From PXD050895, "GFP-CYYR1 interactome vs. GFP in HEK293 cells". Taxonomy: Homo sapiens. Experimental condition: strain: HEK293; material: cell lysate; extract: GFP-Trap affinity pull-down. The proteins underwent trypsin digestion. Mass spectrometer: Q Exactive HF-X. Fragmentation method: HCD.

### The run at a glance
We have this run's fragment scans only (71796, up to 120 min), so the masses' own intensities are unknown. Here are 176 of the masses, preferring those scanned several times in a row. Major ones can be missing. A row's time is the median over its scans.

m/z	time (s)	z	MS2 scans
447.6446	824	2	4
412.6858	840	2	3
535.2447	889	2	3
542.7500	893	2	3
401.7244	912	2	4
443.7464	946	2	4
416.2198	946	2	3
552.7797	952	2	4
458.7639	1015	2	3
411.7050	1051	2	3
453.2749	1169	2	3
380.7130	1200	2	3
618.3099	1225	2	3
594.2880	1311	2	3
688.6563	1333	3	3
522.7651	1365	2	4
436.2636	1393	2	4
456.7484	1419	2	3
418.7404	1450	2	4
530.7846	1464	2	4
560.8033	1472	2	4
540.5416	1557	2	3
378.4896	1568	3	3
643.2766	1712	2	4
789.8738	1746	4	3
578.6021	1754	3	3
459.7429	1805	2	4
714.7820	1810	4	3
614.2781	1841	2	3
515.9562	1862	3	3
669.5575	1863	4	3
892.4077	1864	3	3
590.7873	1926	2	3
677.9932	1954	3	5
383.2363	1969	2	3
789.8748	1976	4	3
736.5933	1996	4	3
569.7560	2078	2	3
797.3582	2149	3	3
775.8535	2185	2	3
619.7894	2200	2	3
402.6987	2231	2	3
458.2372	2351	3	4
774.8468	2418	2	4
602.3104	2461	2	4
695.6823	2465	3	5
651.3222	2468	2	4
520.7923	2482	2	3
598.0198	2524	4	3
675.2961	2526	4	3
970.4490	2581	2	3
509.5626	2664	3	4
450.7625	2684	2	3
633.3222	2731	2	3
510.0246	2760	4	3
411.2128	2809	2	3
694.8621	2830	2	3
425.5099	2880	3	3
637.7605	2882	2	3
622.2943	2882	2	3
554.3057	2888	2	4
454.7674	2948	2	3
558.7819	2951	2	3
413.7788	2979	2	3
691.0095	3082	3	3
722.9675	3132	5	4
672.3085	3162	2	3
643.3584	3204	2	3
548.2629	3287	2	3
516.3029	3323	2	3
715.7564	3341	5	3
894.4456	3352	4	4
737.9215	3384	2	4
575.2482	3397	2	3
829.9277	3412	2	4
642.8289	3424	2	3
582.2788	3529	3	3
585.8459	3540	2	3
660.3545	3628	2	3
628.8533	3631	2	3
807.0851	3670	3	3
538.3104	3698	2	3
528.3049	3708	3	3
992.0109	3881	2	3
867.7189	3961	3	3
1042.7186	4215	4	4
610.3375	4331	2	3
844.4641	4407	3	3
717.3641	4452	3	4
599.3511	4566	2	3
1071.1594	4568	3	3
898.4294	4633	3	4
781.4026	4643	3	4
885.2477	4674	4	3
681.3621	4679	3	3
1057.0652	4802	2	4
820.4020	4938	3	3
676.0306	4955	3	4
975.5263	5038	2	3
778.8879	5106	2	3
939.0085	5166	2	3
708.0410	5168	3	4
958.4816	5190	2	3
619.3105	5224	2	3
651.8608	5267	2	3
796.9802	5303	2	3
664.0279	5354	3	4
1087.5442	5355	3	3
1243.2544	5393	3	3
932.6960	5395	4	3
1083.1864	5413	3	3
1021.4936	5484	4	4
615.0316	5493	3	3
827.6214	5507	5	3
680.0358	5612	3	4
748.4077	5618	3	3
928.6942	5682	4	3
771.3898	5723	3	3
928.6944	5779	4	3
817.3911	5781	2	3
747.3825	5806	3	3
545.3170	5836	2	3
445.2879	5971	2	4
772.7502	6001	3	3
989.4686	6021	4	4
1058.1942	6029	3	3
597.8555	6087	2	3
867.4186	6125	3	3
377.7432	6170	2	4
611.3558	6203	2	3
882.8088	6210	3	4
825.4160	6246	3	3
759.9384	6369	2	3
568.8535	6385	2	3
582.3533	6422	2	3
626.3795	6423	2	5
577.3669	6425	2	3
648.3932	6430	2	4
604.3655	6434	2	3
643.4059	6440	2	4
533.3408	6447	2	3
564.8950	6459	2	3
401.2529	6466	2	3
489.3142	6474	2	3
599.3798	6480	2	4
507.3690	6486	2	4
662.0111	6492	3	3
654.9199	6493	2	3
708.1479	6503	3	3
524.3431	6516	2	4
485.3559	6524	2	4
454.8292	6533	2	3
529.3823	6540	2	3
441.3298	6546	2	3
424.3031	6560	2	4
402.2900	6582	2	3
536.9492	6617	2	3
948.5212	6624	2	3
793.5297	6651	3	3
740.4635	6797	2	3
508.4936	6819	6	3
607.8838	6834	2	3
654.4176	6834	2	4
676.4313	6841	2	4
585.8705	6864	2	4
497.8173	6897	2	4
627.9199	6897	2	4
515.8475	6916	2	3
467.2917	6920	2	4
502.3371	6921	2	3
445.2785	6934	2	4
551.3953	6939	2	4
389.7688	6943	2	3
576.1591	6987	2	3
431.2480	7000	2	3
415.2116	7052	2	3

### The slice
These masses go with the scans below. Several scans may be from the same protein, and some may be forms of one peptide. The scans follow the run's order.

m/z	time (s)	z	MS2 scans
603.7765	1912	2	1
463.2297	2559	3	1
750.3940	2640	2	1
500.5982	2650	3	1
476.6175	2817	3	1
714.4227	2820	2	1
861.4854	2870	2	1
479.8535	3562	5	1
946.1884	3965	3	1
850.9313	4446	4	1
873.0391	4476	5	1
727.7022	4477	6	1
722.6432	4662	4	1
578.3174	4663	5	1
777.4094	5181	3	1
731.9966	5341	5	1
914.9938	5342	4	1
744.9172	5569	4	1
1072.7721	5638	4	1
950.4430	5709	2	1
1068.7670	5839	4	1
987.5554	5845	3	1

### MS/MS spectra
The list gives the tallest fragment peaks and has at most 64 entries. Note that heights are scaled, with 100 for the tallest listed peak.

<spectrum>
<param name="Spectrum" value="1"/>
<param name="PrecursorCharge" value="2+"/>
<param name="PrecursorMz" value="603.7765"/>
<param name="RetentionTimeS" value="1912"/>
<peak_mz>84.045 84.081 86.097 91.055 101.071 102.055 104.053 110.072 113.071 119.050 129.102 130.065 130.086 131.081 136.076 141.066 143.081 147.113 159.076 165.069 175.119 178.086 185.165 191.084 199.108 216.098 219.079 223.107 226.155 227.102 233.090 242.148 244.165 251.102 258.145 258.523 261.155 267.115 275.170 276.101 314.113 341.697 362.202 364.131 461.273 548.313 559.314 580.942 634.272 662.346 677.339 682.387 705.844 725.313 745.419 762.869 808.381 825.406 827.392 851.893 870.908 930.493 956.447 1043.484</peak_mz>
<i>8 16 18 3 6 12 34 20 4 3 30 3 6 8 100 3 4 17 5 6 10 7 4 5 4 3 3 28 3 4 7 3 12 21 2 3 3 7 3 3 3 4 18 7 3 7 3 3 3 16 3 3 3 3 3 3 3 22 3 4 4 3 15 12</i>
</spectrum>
Best candidate: YSMYNSVSQK (0.99)
Ions assigned: imm(Q-NH3) (84.05) | imm(K-NH3) (84.08) | imm(Q) (101.07) | imm(M) (104.05) | y1-H2O (129.10) | y1-NH3 (130.09) | imm(Y) (136.08) | y1 (147.11) | internal SM-CO (191.08) | internal SQ (216.10) | internal SM (219.08) | a2 (223.11) | b2-H2O (233.09) | b2 (251.10) | y2-NH3 (258.15) | y2 (275.17) | y3 (362.20) | b3-H2O (364.13) | y4 (461.27) | y6 (662.35) | y7-NH3 (808.38) | y7 (825.41) | y8 (956.45) | y9 (1043.48)

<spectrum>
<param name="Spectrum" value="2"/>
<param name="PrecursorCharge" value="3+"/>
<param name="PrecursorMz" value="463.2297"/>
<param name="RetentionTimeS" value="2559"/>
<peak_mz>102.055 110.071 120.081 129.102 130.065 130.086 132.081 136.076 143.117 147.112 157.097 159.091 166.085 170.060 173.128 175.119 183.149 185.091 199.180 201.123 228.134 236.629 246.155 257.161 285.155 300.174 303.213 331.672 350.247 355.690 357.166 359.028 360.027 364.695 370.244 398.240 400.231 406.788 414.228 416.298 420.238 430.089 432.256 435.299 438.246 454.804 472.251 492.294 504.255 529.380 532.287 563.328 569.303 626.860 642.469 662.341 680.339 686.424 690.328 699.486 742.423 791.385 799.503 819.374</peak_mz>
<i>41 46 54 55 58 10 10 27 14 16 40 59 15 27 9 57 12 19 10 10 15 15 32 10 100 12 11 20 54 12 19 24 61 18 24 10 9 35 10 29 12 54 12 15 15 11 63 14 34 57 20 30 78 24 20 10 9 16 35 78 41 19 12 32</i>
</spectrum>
Best candidate: FRAEWEPPEAR (0.99)
Ions assigned: imm(E) (102.06) | imm(F) (120.08) | imm(W) (159.09) | y1 (175.12) | y4++ (236.63) | y2 (246.16) | y5++ (285.16) | y4 (472.25) | b4 (504.26) | y5 (569.30) | a5 (662.34) | y6-H2O (680.34) | b5 (690.33) | a6 (791.39) | b6 (819.37)

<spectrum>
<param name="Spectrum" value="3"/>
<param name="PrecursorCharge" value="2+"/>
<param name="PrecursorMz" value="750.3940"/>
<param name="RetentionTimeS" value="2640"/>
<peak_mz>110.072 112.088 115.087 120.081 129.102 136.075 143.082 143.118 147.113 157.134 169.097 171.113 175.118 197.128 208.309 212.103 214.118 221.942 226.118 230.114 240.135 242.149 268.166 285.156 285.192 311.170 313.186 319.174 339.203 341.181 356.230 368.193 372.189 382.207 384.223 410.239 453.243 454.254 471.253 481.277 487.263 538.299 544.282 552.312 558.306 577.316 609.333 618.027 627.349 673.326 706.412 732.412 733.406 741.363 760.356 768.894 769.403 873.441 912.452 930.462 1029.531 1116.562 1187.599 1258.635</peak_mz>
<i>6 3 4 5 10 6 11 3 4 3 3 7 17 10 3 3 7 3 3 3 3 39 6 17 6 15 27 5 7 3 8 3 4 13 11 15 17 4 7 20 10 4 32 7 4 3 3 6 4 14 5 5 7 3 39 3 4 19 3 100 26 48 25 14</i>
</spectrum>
Best candidate: AAVAASVGLSEGPAGSR (0.99)
Ions assigned: imm(R-NH3) (112.09) | a2 (115.09) | b2 (143.08) | internal AV-CO (143.12) | internal PA (169.10) | internal AV (171.11) | y1 (175.12) | internal AAS-H2O (212.10) | internal GPA (226.12) | internal AAS (230.11) | b3 (242.15) | a4 (285.19) | b4 (313.19) | y3 (319.17) | a5 (356.23) | b5 (384.22) | b6-H2O (453.24) | b6 (471.25) | y5 (487.26) | y6 (544.28) | b7-H2O (552.31) | b8-H2O (609.33) | b8 (627.35) | y7 (673.33) | y8 (760.36) | y9 (873.44) | y10-H2O (912.45) | y10 (930.46) | y11 (1029.53) | y12 (1116.56) | y13 (1187.60) | y14 (1258.64)

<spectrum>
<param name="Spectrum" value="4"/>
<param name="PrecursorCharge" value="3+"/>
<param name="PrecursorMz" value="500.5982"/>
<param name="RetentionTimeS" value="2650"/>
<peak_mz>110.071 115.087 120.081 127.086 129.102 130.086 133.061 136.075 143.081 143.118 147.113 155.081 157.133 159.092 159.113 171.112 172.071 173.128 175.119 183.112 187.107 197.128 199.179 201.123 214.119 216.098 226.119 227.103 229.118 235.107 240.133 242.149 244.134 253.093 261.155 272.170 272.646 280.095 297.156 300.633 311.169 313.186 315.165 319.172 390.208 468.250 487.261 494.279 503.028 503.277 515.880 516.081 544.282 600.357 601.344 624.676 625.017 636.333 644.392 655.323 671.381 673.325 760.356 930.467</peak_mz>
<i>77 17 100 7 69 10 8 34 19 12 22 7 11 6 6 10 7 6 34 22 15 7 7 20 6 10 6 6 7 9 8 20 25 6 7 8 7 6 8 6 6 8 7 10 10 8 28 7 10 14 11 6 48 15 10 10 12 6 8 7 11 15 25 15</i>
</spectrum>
Same neutral mass as scan 3, at another charge and at about the same time. Recurring here: that scan's b4, y1, y3, y5, y6, y7, y8 and y10.
Best candidate: AAVAASVGLSEGPAGSR (0.99)
Ions assigned: a2 (115.09) | b2 (143.08) | y1 (175.12) | internal AGS (216.10) | internal GPA (226.12) | b3 (242.15) | y5++ (244.13) | y6++ (272.65) | b4 (313.19) | internal ASVG (315.17) | y3 (319.17) | y4 (390.21) | y5 (487.26) | y6 (544.28) | y7 (673.33) | y8 (760.36) | y10 (930.47)

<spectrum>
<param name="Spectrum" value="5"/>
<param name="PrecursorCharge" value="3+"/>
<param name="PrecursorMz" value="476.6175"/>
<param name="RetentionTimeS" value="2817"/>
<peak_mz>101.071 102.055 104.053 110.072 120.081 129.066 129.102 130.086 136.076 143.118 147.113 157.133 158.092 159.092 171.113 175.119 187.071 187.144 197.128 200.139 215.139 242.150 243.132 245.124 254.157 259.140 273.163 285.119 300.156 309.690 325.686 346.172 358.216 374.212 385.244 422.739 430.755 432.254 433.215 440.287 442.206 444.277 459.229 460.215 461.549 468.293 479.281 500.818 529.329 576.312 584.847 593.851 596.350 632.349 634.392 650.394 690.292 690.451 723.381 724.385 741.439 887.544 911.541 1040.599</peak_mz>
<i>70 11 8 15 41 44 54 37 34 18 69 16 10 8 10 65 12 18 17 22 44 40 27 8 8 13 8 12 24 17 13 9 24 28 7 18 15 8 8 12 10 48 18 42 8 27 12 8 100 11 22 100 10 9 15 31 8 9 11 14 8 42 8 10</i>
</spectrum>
Best candidate: GALEGLPRPPPPVK (0.99)
Ions assigned: a2 (101.07) | imm(E) (102.06) | b2 (129.07) | y1-H2O (129.10) | y1-NH3 (130.09) | internal GL-CO (143.12) | y1 (147.11) | internal GL (171.11) | internal EG (187.07) | internal PV (197.13) | internal LE-CO (215.14) | b3 (242.15) | internal LE (243.13) | internal LEG (300.16) | y4 (440.29) | y8++ (444.28) | y9++ (500.82) | y10++ (529.33) | y11-H2O++ (584.85) | y11++ (593.85) | y6 (634.39) | y12++ (650.39) | y8 (887.54)

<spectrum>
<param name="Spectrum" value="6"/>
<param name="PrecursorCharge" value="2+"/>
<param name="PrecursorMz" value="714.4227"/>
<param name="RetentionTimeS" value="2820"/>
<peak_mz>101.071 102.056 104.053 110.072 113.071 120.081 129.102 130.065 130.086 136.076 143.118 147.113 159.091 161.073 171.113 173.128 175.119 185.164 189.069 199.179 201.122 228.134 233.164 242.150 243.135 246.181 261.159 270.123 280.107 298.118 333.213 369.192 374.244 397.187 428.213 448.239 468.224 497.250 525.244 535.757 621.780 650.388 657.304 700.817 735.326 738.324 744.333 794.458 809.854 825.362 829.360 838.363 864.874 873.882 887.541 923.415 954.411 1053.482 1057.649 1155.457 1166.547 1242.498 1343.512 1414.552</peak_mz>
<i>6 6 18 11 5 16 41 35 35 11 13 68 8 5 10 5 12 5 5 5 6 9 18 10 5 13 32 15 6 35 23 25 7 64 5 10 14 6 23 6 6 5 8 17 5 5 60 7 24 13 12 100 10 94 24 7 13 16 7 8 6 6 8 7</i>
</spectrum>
Same neutral mass as scan 5, in a different charge state and at about the same time. Shared peaks include that scan's b3, y1, y8 and y12++.
Best candidate: GALEGLPRPPPPVK (0.99)
Ions assigned: a2 (101.07) | imm(E) (102.06) | y1-H2O (129.10) | y1-NH3 (130.09) | y1 (147.11) | b3 (242.15) | y2 (246.18) | b5 (428.21) | y12++ (650.39) | b8 (794.46) | y8 (887.54) | y10 (1057.65)

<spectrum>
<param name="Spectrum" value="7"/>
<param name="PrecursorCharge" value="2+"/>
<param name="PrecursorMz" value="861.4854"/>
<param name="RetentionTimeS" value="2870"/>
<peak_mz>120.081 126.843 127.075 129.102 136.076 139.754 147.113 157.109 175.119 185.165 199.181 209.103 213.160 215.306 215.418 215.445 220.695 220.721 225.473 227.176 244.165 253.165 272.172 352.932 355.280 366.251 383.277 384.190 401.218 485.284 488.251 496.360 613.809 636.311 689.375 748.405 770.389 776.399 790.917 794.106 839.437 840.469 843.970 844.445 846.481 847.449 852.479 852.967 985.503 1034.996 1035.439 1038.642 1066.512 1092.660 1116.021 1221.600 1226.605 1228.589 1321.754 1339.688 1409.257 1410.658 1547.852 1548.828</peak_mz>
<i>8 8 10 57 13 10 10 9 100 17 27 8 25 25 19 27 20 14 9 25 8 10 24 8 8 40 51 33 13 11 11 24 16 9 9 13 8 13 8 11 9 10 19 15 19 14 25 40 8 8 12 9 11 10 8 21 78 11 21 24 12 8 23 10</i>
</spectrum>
Best candidate: LLRLPGSGAVQAASPER (0.99)
Ions assigned: y1-H2O (157.11) | y1 (175.12) | a2 (199.18) | b2 (227.18) | a3 (355.28) | b3-NH3 (366.25) | b3 (383.28) | y3-NH3 (384.19) | y3 (401.22) | y4 (488.25) | b4 (496.36) | y13++ (613.81) | y15++ (748.41) | y8-H2O (839.44) | precursor-H2O++ (852.48) | precursor-NH3++ (852.97) | y10 (985.50) | b11 (1092.66) | y13 (1226.61) | b14 (1321.75) | y14 (1339.69) | b16 (1547.85)

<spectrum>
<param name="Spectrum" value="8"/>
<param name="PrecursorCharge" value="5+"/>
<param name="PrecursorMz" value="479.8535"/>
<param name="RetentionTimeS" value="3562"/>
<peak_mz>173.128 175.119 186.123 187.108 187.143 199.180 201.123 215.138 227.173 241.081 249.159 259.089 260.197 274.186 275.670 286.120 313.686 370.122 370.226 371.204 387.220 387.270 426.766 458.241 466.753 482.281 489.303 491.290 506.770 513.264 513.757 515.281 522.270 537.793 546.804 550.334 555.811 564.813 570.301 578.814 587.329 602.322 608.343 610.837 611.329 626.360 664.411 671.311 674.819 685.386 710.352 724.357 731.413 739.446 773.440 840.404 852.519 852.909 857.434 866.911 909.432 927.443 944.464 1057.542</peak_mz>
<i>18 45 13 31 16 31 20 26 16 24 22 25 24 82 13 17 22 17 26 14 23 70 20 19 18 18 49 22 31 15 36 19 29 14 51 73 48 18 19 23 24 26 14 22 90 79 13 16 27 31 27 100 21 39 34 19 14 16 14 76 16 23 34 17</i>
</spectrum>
Best candidate: LSYTGRDDRHFVPMGLYIVR (0.90)
Ions assigned: a2 (173.13) | y1 (175.12) | b2 (201.12) | y2 (274.19) | y4++ (275.67) | internal PMG (286.12) | y3 (387.27) | internal LYIV (489.30) | y4 (550.33) | b11++ (674.82) | b12++ (724.36) | b15++ (866.91)

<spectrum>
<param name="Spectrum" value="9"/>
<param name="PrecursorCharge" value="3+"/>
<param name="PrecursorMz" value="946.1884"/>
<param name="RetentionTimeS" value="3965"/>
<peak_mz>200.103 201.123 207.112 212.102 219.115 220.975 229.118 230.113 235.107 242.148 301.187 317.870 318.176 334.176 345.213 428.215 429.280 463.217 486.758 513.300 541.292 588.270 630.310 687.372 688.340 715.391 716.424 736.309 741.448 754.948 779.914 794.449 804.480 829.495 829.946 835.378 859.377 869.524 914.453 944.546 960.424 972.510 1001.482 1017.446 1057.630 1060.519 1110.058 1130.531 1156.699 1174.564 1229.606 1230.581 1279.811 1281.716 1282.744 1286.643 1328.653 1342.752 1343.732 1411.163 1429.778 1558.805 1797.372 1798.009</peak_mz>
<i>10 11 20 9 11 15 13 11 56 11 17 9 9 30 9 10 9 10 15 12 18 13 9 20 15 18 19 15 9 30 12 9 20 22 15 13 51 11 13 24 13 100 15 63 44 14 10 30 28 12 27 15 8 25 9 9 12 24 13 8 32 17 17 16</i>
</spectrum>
Against scan 6, this peptide measures about 1408.71 Da heavier. Recurring here: scan 6's b3, b5 and b8.
Best candidate: GALEGLPRPPPPVKVVVLGTPAEEDGGGK (0.90)
Ions assigned: b3 (242.15) | y4 (318.18) | b5 (428.22) | a6 (513.30) | b6 (541.29) | b15++ (754.95) | b8 (794.45) | b16++ (804.48) | y9 (859.38) | y10 (960.42) | y11 (1017.45) | y12 (1130.53) | y13 (1229.61) | b13 (1281.72) | y14 (1328.65)

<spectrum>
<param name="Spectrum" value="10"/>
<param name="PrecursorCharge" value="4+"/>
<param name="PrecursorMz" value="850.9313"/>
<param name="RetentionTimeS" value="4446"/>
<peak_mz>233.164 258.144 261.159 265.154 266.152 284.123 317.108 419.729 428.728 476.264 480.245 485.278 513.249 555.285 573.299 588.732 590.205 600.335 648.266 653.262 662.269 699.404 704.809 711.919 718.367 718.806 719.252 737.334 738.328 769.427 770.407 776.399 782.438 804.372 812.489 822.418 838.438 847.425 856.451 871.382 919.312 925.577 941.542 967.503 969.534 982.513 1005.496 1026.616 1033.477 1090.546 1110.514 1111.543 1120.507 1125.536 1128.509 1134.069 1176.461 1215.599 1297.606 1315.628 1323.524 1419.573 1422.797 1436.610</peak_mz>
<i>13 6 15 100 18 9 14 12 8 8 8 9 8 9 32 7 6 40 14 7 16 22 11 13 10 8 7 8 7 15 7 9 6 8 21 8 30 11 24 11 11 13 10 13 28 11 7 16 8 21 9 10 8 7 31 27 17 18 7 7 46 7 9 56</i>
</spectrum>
Best candidate: RDTVTPVSIYSGDESVASHFALVTAYEDIKK via the M+2 peak (0.90)
Ions assigned: internal SVA (258.14) | b8-H2O++ (419.73) | b8++ (428.73) | b9-H2O++ (476.26) | b9++ (485.28) | b5-H2O (555.29) | b5 (573.30) | b7 (769.43) | b15++ (804.37) | b8-H2O (838.44) | b8 (856.45) | a9 (941.54) | y8 (967.50) | b9 (969.53) | y20++ (1090.55) | b21++ (1110.51) | y21-NH3++ (1125.54) | y21++ (1134.07) | y22++ (1215.60) | y24++ (1315.63)

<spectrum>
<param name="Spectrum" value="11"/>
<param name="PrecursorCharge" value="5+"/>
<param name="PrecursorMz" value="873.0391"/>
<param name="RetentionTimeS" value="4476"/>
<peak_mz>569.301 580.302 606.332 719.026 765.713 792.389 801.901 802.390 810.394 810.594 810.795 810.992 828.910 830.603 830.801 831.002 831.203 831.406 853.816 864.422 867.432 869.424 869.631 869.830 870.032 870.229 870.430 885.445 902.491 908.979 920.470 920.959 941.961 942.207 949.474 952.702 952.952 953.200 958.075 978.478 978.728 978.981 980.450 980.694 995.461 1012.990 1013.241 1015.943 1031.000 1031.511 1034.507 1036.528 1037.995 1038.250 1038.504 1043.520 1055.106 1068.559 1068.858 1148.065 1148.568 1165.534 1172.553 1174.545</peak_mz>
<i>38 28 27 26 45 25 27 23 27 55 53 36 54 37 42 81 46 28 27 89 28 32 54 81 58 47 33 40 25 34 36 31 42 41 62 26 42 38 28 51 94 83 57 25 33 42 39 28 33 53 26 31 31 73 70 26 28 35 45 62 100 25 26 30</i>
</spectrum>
Best candidate: VLTHFFEREPPAASWAVQPHYQLPTAFRAEWEPPEAR (0.60)
Ions assigned: y5 (569.30) | b9++ (580.30) | y19+++ (765.71) | y34^5 (810.39) | y34^5 iso1 (810.59) | y34^5 iso2 (810.80) | y34^5 iso3 (810.99) | y14++ (828.91) | y35^5 (830.60) | y35^5 iso1 (830.80) | y35^5 iso2 (831.00) | y35^5 iso3 (831.20) | precursor-H2O^5 (869.42) | precursor-NH3^5 (869.63) | precursor-NH3^5 iso1 (869.83) | precursor-NH3^5 iso2 (870.03) | precursor-NH3^5 iso3 (870.23) | y15++ (885.45) | b16++ (920.47) | y16++ (949.47) | y8-H2O (995.46) | y17++ (1031.00) | y17++ iso1 (1031.51) | y19++ (1148.07) | y19++ iso1 (1148.57)

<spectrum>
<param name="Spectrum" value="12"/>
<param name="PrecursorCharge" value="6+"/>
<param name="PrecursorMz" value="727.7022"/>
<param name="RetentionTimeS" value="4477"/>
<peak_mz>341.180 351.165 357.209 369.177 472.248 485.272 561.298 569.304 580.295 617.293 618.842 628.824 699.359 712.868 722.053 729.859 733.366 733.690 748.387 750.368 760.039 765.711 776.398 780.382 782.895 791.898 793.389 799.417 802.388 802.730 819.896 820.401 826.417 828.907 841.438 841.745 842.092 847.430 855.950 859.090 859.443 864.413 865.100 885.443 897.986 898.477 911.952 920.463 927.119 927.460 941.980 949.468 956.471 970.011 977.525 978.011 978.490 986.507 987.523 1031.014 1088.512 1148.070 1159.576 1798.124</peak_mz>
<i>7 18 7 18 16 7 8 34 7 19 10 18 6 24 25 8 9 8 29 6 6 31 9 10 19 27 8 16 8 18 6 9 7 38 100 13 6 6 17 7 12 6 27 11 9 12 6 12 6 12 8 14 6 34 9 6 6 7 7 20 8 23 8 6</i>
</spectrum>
Best candidate: VLTHFFEREPPAASWAVQPHYQLPTAFRAEWEPPEAR (0.99)
Ions assigned: y4 (472.25) | y5 (569.30) | b9++ (580.30) | b10++ (628.82) | b12++ (712.87) | y12++ (729.86) | y18+++ (733.37) | b13++ (748.39) | y19+++ (765.71) | y13++ (780.38) | b14-H2O++ (782.90) | b14++ (791.90) | y14-H2O++ (819.90) | y14-NH3++ (820.40) | y14++ (828.91) | y21+++ (841.44) | y22+++ (865.10) | y15++ (885.44) | b16-NH3++ (911.95) | b16++ (920.46) | y23+++ (927.12) | y23+++ iso1 (927.46) | y16++ (949.47) | b17++ (970.01) | y17++ (1031.01) | y19++ (1148.07) | b9 (1159.58)

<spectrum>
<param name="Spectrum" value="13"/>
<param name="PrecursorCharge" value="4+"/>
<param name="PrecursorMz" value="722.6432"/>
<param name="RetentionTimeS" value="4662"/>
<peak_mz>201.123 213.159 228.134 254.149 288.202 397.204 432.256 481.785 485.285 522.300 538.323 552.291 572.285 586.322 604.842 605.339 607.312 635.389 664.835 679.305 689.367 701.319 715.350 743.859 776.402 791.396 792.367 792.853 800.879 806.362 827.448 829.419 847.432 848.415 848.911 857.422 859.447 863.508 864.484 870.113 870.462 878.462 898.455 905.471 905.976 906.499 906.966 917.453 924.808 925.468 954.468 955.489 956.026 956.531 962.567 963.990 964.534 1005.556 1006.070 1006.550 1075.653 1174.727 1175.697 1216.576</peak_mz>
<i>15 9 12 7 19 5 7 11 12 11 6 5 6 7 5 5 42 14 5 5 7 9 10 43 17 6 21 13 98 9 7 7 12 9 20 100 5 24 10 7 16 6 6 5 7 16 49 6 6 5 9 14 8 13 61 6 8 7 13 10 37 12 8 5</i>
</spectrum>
Best candidate: ISAIHILDVLVLNGTDVREQHFNQR (0.99)
Ions assigned: b2 (201.12) | internal VL (213.16) | internal LN (228.13) | b3-H2O (254.15) | b8++ (432.26) | b9++ (481.79) | b5 (522.30) | b10++ (538.32) | y9++ (607.31) | b6 (635.39) | y10++ (664.84) | y11++ (715.35) | y12++ (743.86) | y13-NH3++ (792.37) | y13++ (800.88) | y6 (829.42) | y14-H2O++ (848.42) | y14-NH3++ (848.91) | y14++ (857.42) | b8 (863.51) | y15-NH3++ (898.46) | y15++ (906.97) | b9 (962.57) | b10 (1075.65) | b11 (1174.73)

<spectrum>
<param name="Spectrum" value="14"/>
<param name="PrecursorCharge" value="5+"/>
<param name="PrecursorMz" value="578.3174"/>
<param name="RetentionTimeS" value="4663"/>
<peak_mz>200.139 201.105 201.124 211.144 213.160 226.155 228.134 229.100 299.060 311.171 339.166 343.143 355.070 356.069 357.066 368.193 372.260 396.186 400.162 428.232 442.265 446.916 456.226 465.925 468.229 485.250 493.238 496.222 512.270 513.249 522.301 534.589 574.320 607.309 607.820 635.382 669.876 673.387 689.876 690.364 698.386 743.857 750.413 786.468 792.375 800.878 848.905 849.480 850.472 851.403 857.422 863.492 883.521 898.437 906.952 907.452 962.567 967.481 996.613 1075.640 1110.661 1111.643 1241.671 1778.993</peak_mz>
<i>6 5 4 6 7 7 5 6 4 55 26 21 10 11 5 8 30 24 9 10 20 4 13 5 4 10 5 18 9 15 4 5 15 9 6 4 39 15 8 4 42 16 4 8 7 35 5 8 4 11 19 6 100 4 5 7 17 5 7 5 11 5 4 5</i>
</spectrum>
The same neutral mass as scan 13, at another charge and at about the same time. Shared peaks include that scan's b8, b9, b10, y9++, y12++, y13++, y14++ and y15++.
Best candidate: ISAIHILDVLVLNGTDVREQHFNQR (0.90)
Ions assigned: b2 (201.12) | b5 (522.30) | y9++ (607.31) | b6 (635.38) | y12++ (743.86) | y13-NH3++ (792.38) | y13++ (800.88) | y14-NH3++ (848.91) | y14++ (857.42) | b8 (863.49) | y15-NH3++ (898.44) | y15++ (906.95) | y15++ iso1 (907.45) | b9 (962.57) | b10 (1075.64)

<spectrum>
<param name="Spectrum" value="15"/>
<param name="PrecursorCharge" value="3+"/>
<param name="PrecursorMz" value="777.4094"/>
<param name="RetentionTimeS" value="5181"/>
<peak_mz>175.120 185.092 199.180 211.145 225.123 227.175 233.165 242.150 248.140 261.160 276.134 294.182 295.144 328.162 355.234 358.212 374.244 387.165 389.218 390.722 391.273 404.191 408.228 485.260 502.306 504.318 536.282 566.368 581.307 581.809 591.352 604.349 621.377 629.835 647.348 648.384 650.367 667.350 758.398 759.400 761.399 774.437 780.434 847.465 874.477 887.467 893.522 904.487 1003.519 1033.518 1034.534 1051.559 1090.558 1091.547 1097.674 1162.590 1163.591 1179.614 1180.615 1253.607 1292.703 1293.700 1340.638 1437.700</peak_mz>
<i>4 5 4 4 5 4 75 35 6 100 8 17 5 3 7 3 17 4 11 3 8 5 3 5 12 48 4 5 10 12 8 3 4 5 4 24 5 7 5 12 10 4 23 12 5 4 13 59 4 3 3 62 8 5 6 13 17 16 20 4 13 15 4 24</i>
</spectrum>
Best candidate: NGGVKPNIIPSYSELIYYFR (0.99)
Ions assigned: y1 (175.12) | b4 (328.16) | b8++ (390.72) | y3 (485.26) | b6-NH3 (536.28) | b7 (667.35) | y5 (761.40) | b8 (780.43) | y6 (874.48) | b9 (893.52) | y7 (1003.52) | y17++ (1051.56) | y8 (1090.56) | y9 (1253.61) | y10 (1340.64) | y11 (1437.70)

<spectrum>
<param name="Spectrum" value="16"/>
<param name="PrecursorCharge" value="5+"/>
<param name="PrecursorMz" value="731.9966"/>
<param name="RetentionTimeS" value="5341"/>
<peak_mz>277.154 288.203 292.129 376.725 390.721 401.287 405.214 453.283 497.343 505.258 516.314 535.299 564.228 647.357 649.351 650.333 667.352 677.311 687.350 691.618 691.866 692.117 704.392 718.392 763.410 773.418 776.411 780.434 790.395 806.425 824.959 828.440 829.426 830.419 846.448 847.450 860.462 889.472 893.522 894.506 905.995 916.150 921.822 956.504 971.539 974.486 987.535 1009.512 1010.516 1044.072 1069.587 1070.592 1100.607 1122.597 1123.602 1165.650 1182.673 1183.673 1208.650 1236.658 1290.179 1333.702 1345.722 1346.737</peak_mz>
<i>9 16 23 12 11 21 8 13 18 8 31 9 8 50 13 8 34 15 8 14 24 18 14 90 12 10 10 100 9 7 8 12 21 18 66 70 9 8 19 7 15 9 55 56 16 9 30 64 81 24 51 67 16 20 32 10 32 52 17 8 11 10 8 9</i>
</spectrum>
Relative to scan 15, the neutral mass is about 1325.74 Da heavier. Recurring here: scan 15's b7, b8, b8++ and b9.
Best candidate: NGGVKPNIIPSYSELIYYFRAPSMKELQVLTK (0.90)
Ions assigned: b6++ (277.15) | b8++ (390.72) | internal KPNI (453.28) | b6-H2O (535.30) | internal PSYSE (564.23) | b7-H2O (649.35) | b7-NH3 (650.33) | b7 (667.35) | internal PSYSEL (677.31) | b8-NH3 (763.41) | b15-H2O++ (776.41) | b8 (780.43) | y21+++ (860.46) | y22+++ (889.47) | b9 (893.52) | y15++ (906.00) | y23+++ (921.82) | y16++ (987.54) | y17++ (1044.07) | y18++ (1100.61) | y20++ (1208.65) | y21++ (1290.18) | y22++ (1333.70)

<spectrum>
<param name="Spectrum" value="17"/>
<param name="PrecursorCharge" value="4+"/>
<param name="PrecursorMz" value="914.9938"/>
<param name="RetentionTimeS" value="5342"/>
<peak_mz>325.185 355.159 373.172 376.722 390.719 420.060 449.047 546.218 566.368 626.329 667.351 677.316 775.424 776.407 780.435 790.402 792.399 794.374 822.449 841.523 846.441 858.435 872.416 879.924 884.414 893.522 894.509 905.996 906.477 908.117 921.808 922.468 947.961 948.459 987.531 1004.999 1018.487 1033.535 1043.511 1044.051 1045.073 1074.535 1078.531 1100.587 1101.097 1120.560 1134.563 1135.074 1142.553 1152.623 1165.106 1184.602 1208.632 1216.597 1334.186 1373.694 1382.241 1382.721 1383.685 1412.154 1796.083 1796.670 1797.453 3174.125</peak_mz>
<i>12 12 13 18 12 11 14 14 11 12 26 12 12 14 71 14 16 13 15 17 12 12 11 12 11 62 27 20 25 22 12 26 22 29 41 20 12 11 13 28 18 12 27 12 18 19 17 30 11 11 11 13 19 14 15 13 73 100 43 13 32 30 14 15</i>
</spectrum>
Best candidate: NGGVKPNIIPSYSELIYYFRAPSMKELQVLTK via the M+1 peak (0.60)
Ions assigned: internal PNI (325.19) | b8++ (390.72) | b7 (667.35) | internal PSYSEL (677.32) | b15-H2O++ (776.41) | b8 (780.44) | b9 (893.52) | y15++ (906.00) | y23+++ (921.81) | y16++ (987.53) | y17++ (1044.05) | y20++ (1208.63) | y23-NH3++ (1373.69) | y23++ (1382.24)

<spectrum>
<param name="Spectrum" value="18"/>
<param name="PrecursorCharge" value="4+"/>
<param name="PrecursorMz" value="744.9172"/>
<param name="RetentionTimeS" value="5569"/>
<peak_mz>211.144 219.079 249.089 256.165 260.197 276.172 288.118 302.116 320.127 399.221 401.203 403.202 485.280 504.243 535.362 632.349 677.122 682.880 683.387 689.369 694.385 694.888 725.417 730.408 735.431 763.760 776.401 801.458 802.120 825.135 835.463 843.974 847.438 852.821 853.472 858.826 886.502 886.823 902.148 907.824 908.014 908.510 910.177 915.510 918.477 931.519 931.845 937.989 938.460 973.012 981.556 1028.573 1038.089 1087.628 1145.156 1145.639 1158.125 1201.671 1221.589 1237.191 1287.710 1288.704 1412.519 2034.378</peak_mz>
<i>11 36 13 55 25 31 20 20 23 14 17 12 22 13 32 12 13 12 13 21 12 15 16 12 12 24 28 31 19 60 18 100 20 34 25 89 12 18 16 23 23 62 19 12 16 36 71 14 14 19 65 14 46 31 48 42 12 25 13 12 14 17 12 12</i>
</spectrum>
Best candidate: ALAM[Oxidation]TALDVIFKPELLEGIREDFKLK (0.99)
Ions assigned: internal AM[Oxidation] (219.08) | internal M[Oxidation]T (249.09) | b3 (256.17) | y2 (260.20) | internal FK (276.17) | internal AM[Oxidation]T-H2O (302.12) | internal AM[Oxidation]T (320.13) | internal ALDV (399.22) | internal TALD (401.20) | b4 (403.20) | b5 (504.24) | y4 (535.36) | b13++ (694.39) | b13++ iso1 (694.89) | y18+++ (725.42) | y19+++ (763.76) | y20+++ (801.46) | y21+++ (825.14) | y14-NH3++ (835.46) | y14++ (843.97) | y22+++ (858.83) | y23+++ (907.82) | y15++ (908.01) | y24+++ (931.52) | y24+++ iso1 (931.85) | y16++ (981.56) | y17++ (1038.09) | y18++ (1087.63) | y19++ (1145.16) | y20++ (1201.67) | y21++ (1237.19) | y22++ (1287.71)

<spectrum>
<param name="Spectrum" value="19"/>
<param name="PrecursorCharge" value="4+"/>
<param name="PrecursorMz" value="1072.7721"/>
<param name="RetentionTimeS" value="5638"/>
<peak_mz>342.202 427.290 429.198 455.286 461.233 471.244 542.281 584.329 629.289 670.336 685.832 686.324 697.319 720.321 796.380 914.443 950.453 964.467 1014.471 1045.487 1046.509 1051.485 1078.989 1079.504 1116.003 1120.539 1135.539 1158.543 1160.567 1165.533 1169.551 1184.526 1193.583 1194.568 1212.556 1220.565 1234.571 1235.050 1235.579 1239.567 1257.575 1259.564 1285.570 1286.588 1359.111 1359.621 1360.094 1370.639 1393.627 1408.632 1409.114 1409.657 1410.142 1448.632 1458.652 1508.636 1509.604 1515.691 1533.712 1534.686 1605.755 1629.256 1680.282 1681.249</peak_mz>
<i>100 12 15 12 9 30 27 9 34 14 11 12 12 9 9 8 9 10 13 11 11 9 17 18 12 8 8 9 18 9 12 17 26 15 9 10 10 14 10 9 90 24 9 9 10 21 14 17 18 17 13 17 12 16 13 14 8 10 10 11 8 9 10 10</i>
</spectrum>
Best candidate: IDLIEAGAFTNLDVVFMAHPSQENAAYLPDM[Oxidation]AEHDVTVK (0.90)
Ions assigned: b3 (342.20) | a4 (427.29) | b4 (455.29) | internal DVVF (461.23) | internal DLIE (471.24) | b5 (584.33) | y11++ (629.29) | y12++ (685.83) | y9 (1045.49) | y20++ (1116.00) | y21++ (1184.53) | y34+++ (1235.58) | y11-H2O (1239.57) | y11 (1257.58) | y23++ (1285.57) | y24++ (1359.11) | y24++ iso1 (1359.62) | y12 (1370.64) | y25++ (1408.63) | y27++ (1515.69) | y13 (1533.71) | y29++ (1629.26)

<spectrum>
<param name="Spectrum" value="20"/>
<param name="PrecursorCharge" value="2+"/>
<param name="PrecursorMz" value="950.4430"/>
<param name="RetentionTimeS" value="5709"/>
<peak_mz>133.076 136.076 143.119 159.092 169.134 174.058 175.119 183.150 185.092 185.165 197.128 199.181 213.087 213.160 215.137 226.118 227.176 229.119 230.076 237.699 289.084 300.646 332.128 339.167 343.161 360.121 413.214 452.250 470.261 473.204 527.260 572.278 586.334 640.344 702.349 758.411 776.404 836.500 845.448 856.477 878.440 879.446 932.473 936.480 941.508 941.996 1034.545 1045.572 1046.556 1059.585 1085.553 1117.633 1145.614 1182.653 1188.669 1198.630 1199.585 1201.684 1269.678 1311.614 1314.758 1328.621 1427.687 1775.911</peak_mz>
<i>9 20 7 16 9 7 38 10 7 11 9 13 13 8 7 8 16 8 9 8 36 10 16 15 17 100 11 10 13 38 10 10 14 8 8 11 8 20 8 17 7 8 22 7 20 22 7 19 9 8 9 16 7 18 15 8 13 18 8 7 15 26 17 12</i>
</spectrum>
Best candidate: [Acetyl]-MDALVEDDICILNHEK (0.99)
Ions assigned: b1 (174.06) | b2 (289.08) | a3 (332.13) | b3 (360.12) | y3 (413.21) | b4 (473.20) | y4 (527.26) | b5 (572.28) | y5 (640.34) | y10 (1199.59) | y11-NH3 (1311.61) | y11 (1328.62) | y12 (1427.69)

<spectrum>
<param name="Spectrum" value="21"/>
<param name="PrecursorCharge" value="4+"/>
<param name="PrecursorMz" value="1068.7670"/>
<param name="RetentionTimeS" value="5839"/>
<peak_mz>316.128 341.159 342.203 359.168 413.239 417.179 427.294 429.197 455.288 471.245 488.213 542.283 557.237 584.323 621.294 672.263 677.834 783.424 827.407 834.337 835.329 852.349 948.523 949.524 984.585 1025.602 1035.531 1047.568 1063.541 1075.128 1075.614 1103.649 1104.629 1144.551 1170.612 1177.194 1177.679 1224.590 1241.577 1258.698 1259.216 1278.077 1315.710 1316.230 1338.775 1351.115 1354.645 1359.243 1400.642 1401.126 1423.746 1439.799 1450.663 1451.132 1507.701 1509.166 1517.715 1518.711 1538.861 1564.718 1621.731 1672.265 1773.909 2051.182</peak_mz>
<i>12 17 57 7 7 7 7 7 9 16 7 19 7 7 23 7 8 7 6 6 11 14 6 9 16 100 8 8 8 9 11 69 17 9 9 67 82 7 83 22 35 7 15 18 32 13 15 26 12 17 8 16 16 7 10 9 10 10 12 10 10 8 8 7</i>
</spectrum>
Compared with scan 19, this peptide measures about 16.02 Da lighter. The peaks in common include that scan's b3, b4 and b5. Moved by the same mass, divided by the ion's charge: that scan's y11 to 1241.58, y11++ to 621.29, y12 to 1354.65, y12++ to 677.83, y13 to 1517.72.
Best candidate: IDLIEAGAFTNLDVVFMAHPSQENAAYLPDMAEHDVTVK (0.90)
Ions assigned: b3 (342.20) | b4 (455.29) | internal DLIE (471.25) | b5 (584.32) | y11++ (621.29) | y12++ (677.83) | b8 (783.42) | y10 (1144.55) | y11 (1241.58) | y24++ (1351.12) | y12 (1354.65) | y25++ (1400.64) | y27++ (1507.70) | y13 (1517.72) | y13 iso1 (1518.71)
Apparently also in the isolation window: ATWESNYFGVPLTTVVTPEKPIPIFIER (3+, m/z 1068.90): b3 (359.17) | b4 (488.21) | b7 (852.35) | y8 (984.59) | y11 (1338.78)

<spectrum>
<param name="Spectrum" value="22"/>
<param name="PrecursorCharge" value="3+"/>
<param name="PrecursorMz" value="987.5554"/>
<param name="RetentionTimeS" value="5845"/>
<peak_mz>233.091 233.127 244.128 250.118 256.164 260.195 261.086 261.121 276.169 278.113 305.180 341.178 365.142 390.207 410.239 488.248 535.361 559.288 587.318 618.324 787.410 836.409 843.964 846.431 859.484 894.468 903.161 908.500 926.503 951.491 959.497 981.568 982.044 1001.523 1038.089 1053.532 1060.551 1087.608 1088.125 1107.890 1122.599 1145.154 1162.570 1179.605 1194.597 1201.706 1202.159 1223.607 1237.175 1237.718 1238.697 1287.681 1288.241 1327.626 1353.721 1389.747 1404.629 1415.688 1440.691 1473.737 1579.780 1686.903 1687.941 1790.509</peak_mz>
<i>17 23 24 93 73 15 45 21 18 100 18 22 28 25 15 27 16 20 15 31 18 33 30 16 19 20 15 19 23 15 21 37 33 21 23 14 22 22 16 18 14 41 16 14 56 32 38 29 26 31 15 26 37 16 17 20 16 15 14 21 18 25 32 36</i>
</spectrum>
Compared with scan 18, this peptide measures about 16.00 Da lighter. The peaks in common include that scan's b3, y2, y4, y14++, y16++, y17++ and y19++. Shifted by that mass: scan 18's b5 to 488.25.
Best candidate: ALAMTALDVIFKPELLEGIREDFKLK (0.90)
Ions assigned: b3 (256.16) | y2 (260.20) | b5 (488.25) | y4 (535.36) | b6 (559.29) | b8 (787.41) | y14++ (843.96) | y16++ (981.57) | y17++ (1038.09) | y9-H2O (1087.61) | y19++ (1145.15) | y20++ (1201.71)

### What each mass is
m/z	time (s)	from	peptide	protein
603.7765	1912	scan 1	YSMYNSVSQK	CMTR1
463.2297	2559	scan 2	FRAEWEPPEAR	PM20D2
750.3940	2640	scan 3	AAVAASVGLSEGPAGSR	YRDC
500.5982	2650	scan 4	AAVAASVGLSEGPAGSR	YRDC
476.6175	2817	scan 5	GALEGLPRPPPPVK	PM20D2
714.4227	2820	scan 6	GALEGLPRPPPPVK	PM20D2
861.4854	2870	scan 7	LLRLPGSGAVQAASPER	YRDC
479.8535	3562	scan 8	LSYTGRDDRHFVPMGLYIVR	CMTR1
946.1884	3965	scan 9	GALEGLPRPPPPVKVVVLGTPAEEDGGGK	PM20D2
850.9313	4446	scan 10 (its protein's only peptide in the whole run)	RDTVTPVSIYSGDESVASHFALVTAYEDIKK via the M+2 peak	AZI2 (rests on one peptide)
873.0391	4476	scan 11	VLTHFFEREPPAASWAVQPHYQLPTAFRAEWEPPEAR (uncertain)	PM20D2, if the peptide is right
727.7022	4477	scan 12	VLTHFFEREPPAASWAVQPHYQLPTAFRAEWEPPEAR	PM20D2
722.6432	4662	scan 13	ISAIHILDVLVLNGTDVREQHFNQR	CMTR1
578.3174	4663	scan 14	ISAIHILDVLVLNGTDVREQHFNQR	CMTR1
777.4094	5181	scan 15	NGGVKPNIIPSYSELIYYFR	PM20D2
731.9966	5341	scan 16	NGGVKPNIIPSYSELIYYFRAPSMKELQVLTK	PM20D2
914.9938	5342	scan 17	NGGVKPNIIPSYSELIYYFRAPSMKELQVLTK via the M+1 peak (uncertain)	PM20D2, if the peptide is right
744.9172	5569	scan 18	ALAM[Oxidation]TALDVIFKPELLEGIREDFKLK	PM20D2
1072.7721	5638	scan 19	IDLIEAGAFTNLDVVFMAHPSQENAAYLPDM[Oxidation]AEHDVTVK	PM20D2
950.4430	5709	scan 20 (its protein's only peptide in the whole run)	[Acetyl]-MDALVEDDICILNHEK	AZI2 (rests on one peptide)
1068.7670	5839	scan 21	IDLIEAGAFTNLDVVFMAHPSQENAAYLPDMAEHDVTVK	PM20D2
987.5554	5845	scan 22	ALAMTALDVIFKPELLEGIREDFKLK	PM20D2

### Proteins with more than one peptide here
- Scans 1, 8, 13 and 14: 3 peptides of Cap-specific mRNA (nucleoside-2'-O-)-methyltransferase 1 (CMTR1, Q8N1G2). These scans cover residues 84-93, 655-679 and 733-752 of its 835 residues.
- Scans 2, 5, 6, 9, 12, 15, 16, 18, 19, 21 and 22: 8 peptides of Xaa-Arg dipeptidase (PM20D2, Q8IYS1). These scans cover residues 61-97, 142-209, 257-288 and 400-425 of its 436 residues. Scans 11 and 17 may belong here too.
- Scans 3, 4 and 7: 2 peptides of Threonylcarbamoyl-AMP synthase (YRDC, Q86U90). These scans cover residues 12-28 and 47-63 of its 279 residues.
- Scans 10 and 20: 2 peptides of 5-azacytidine-induced protein 2 (AZI2, Q9H6S1). These scans cover residues 1-16 and 20-50 of its 392 residues.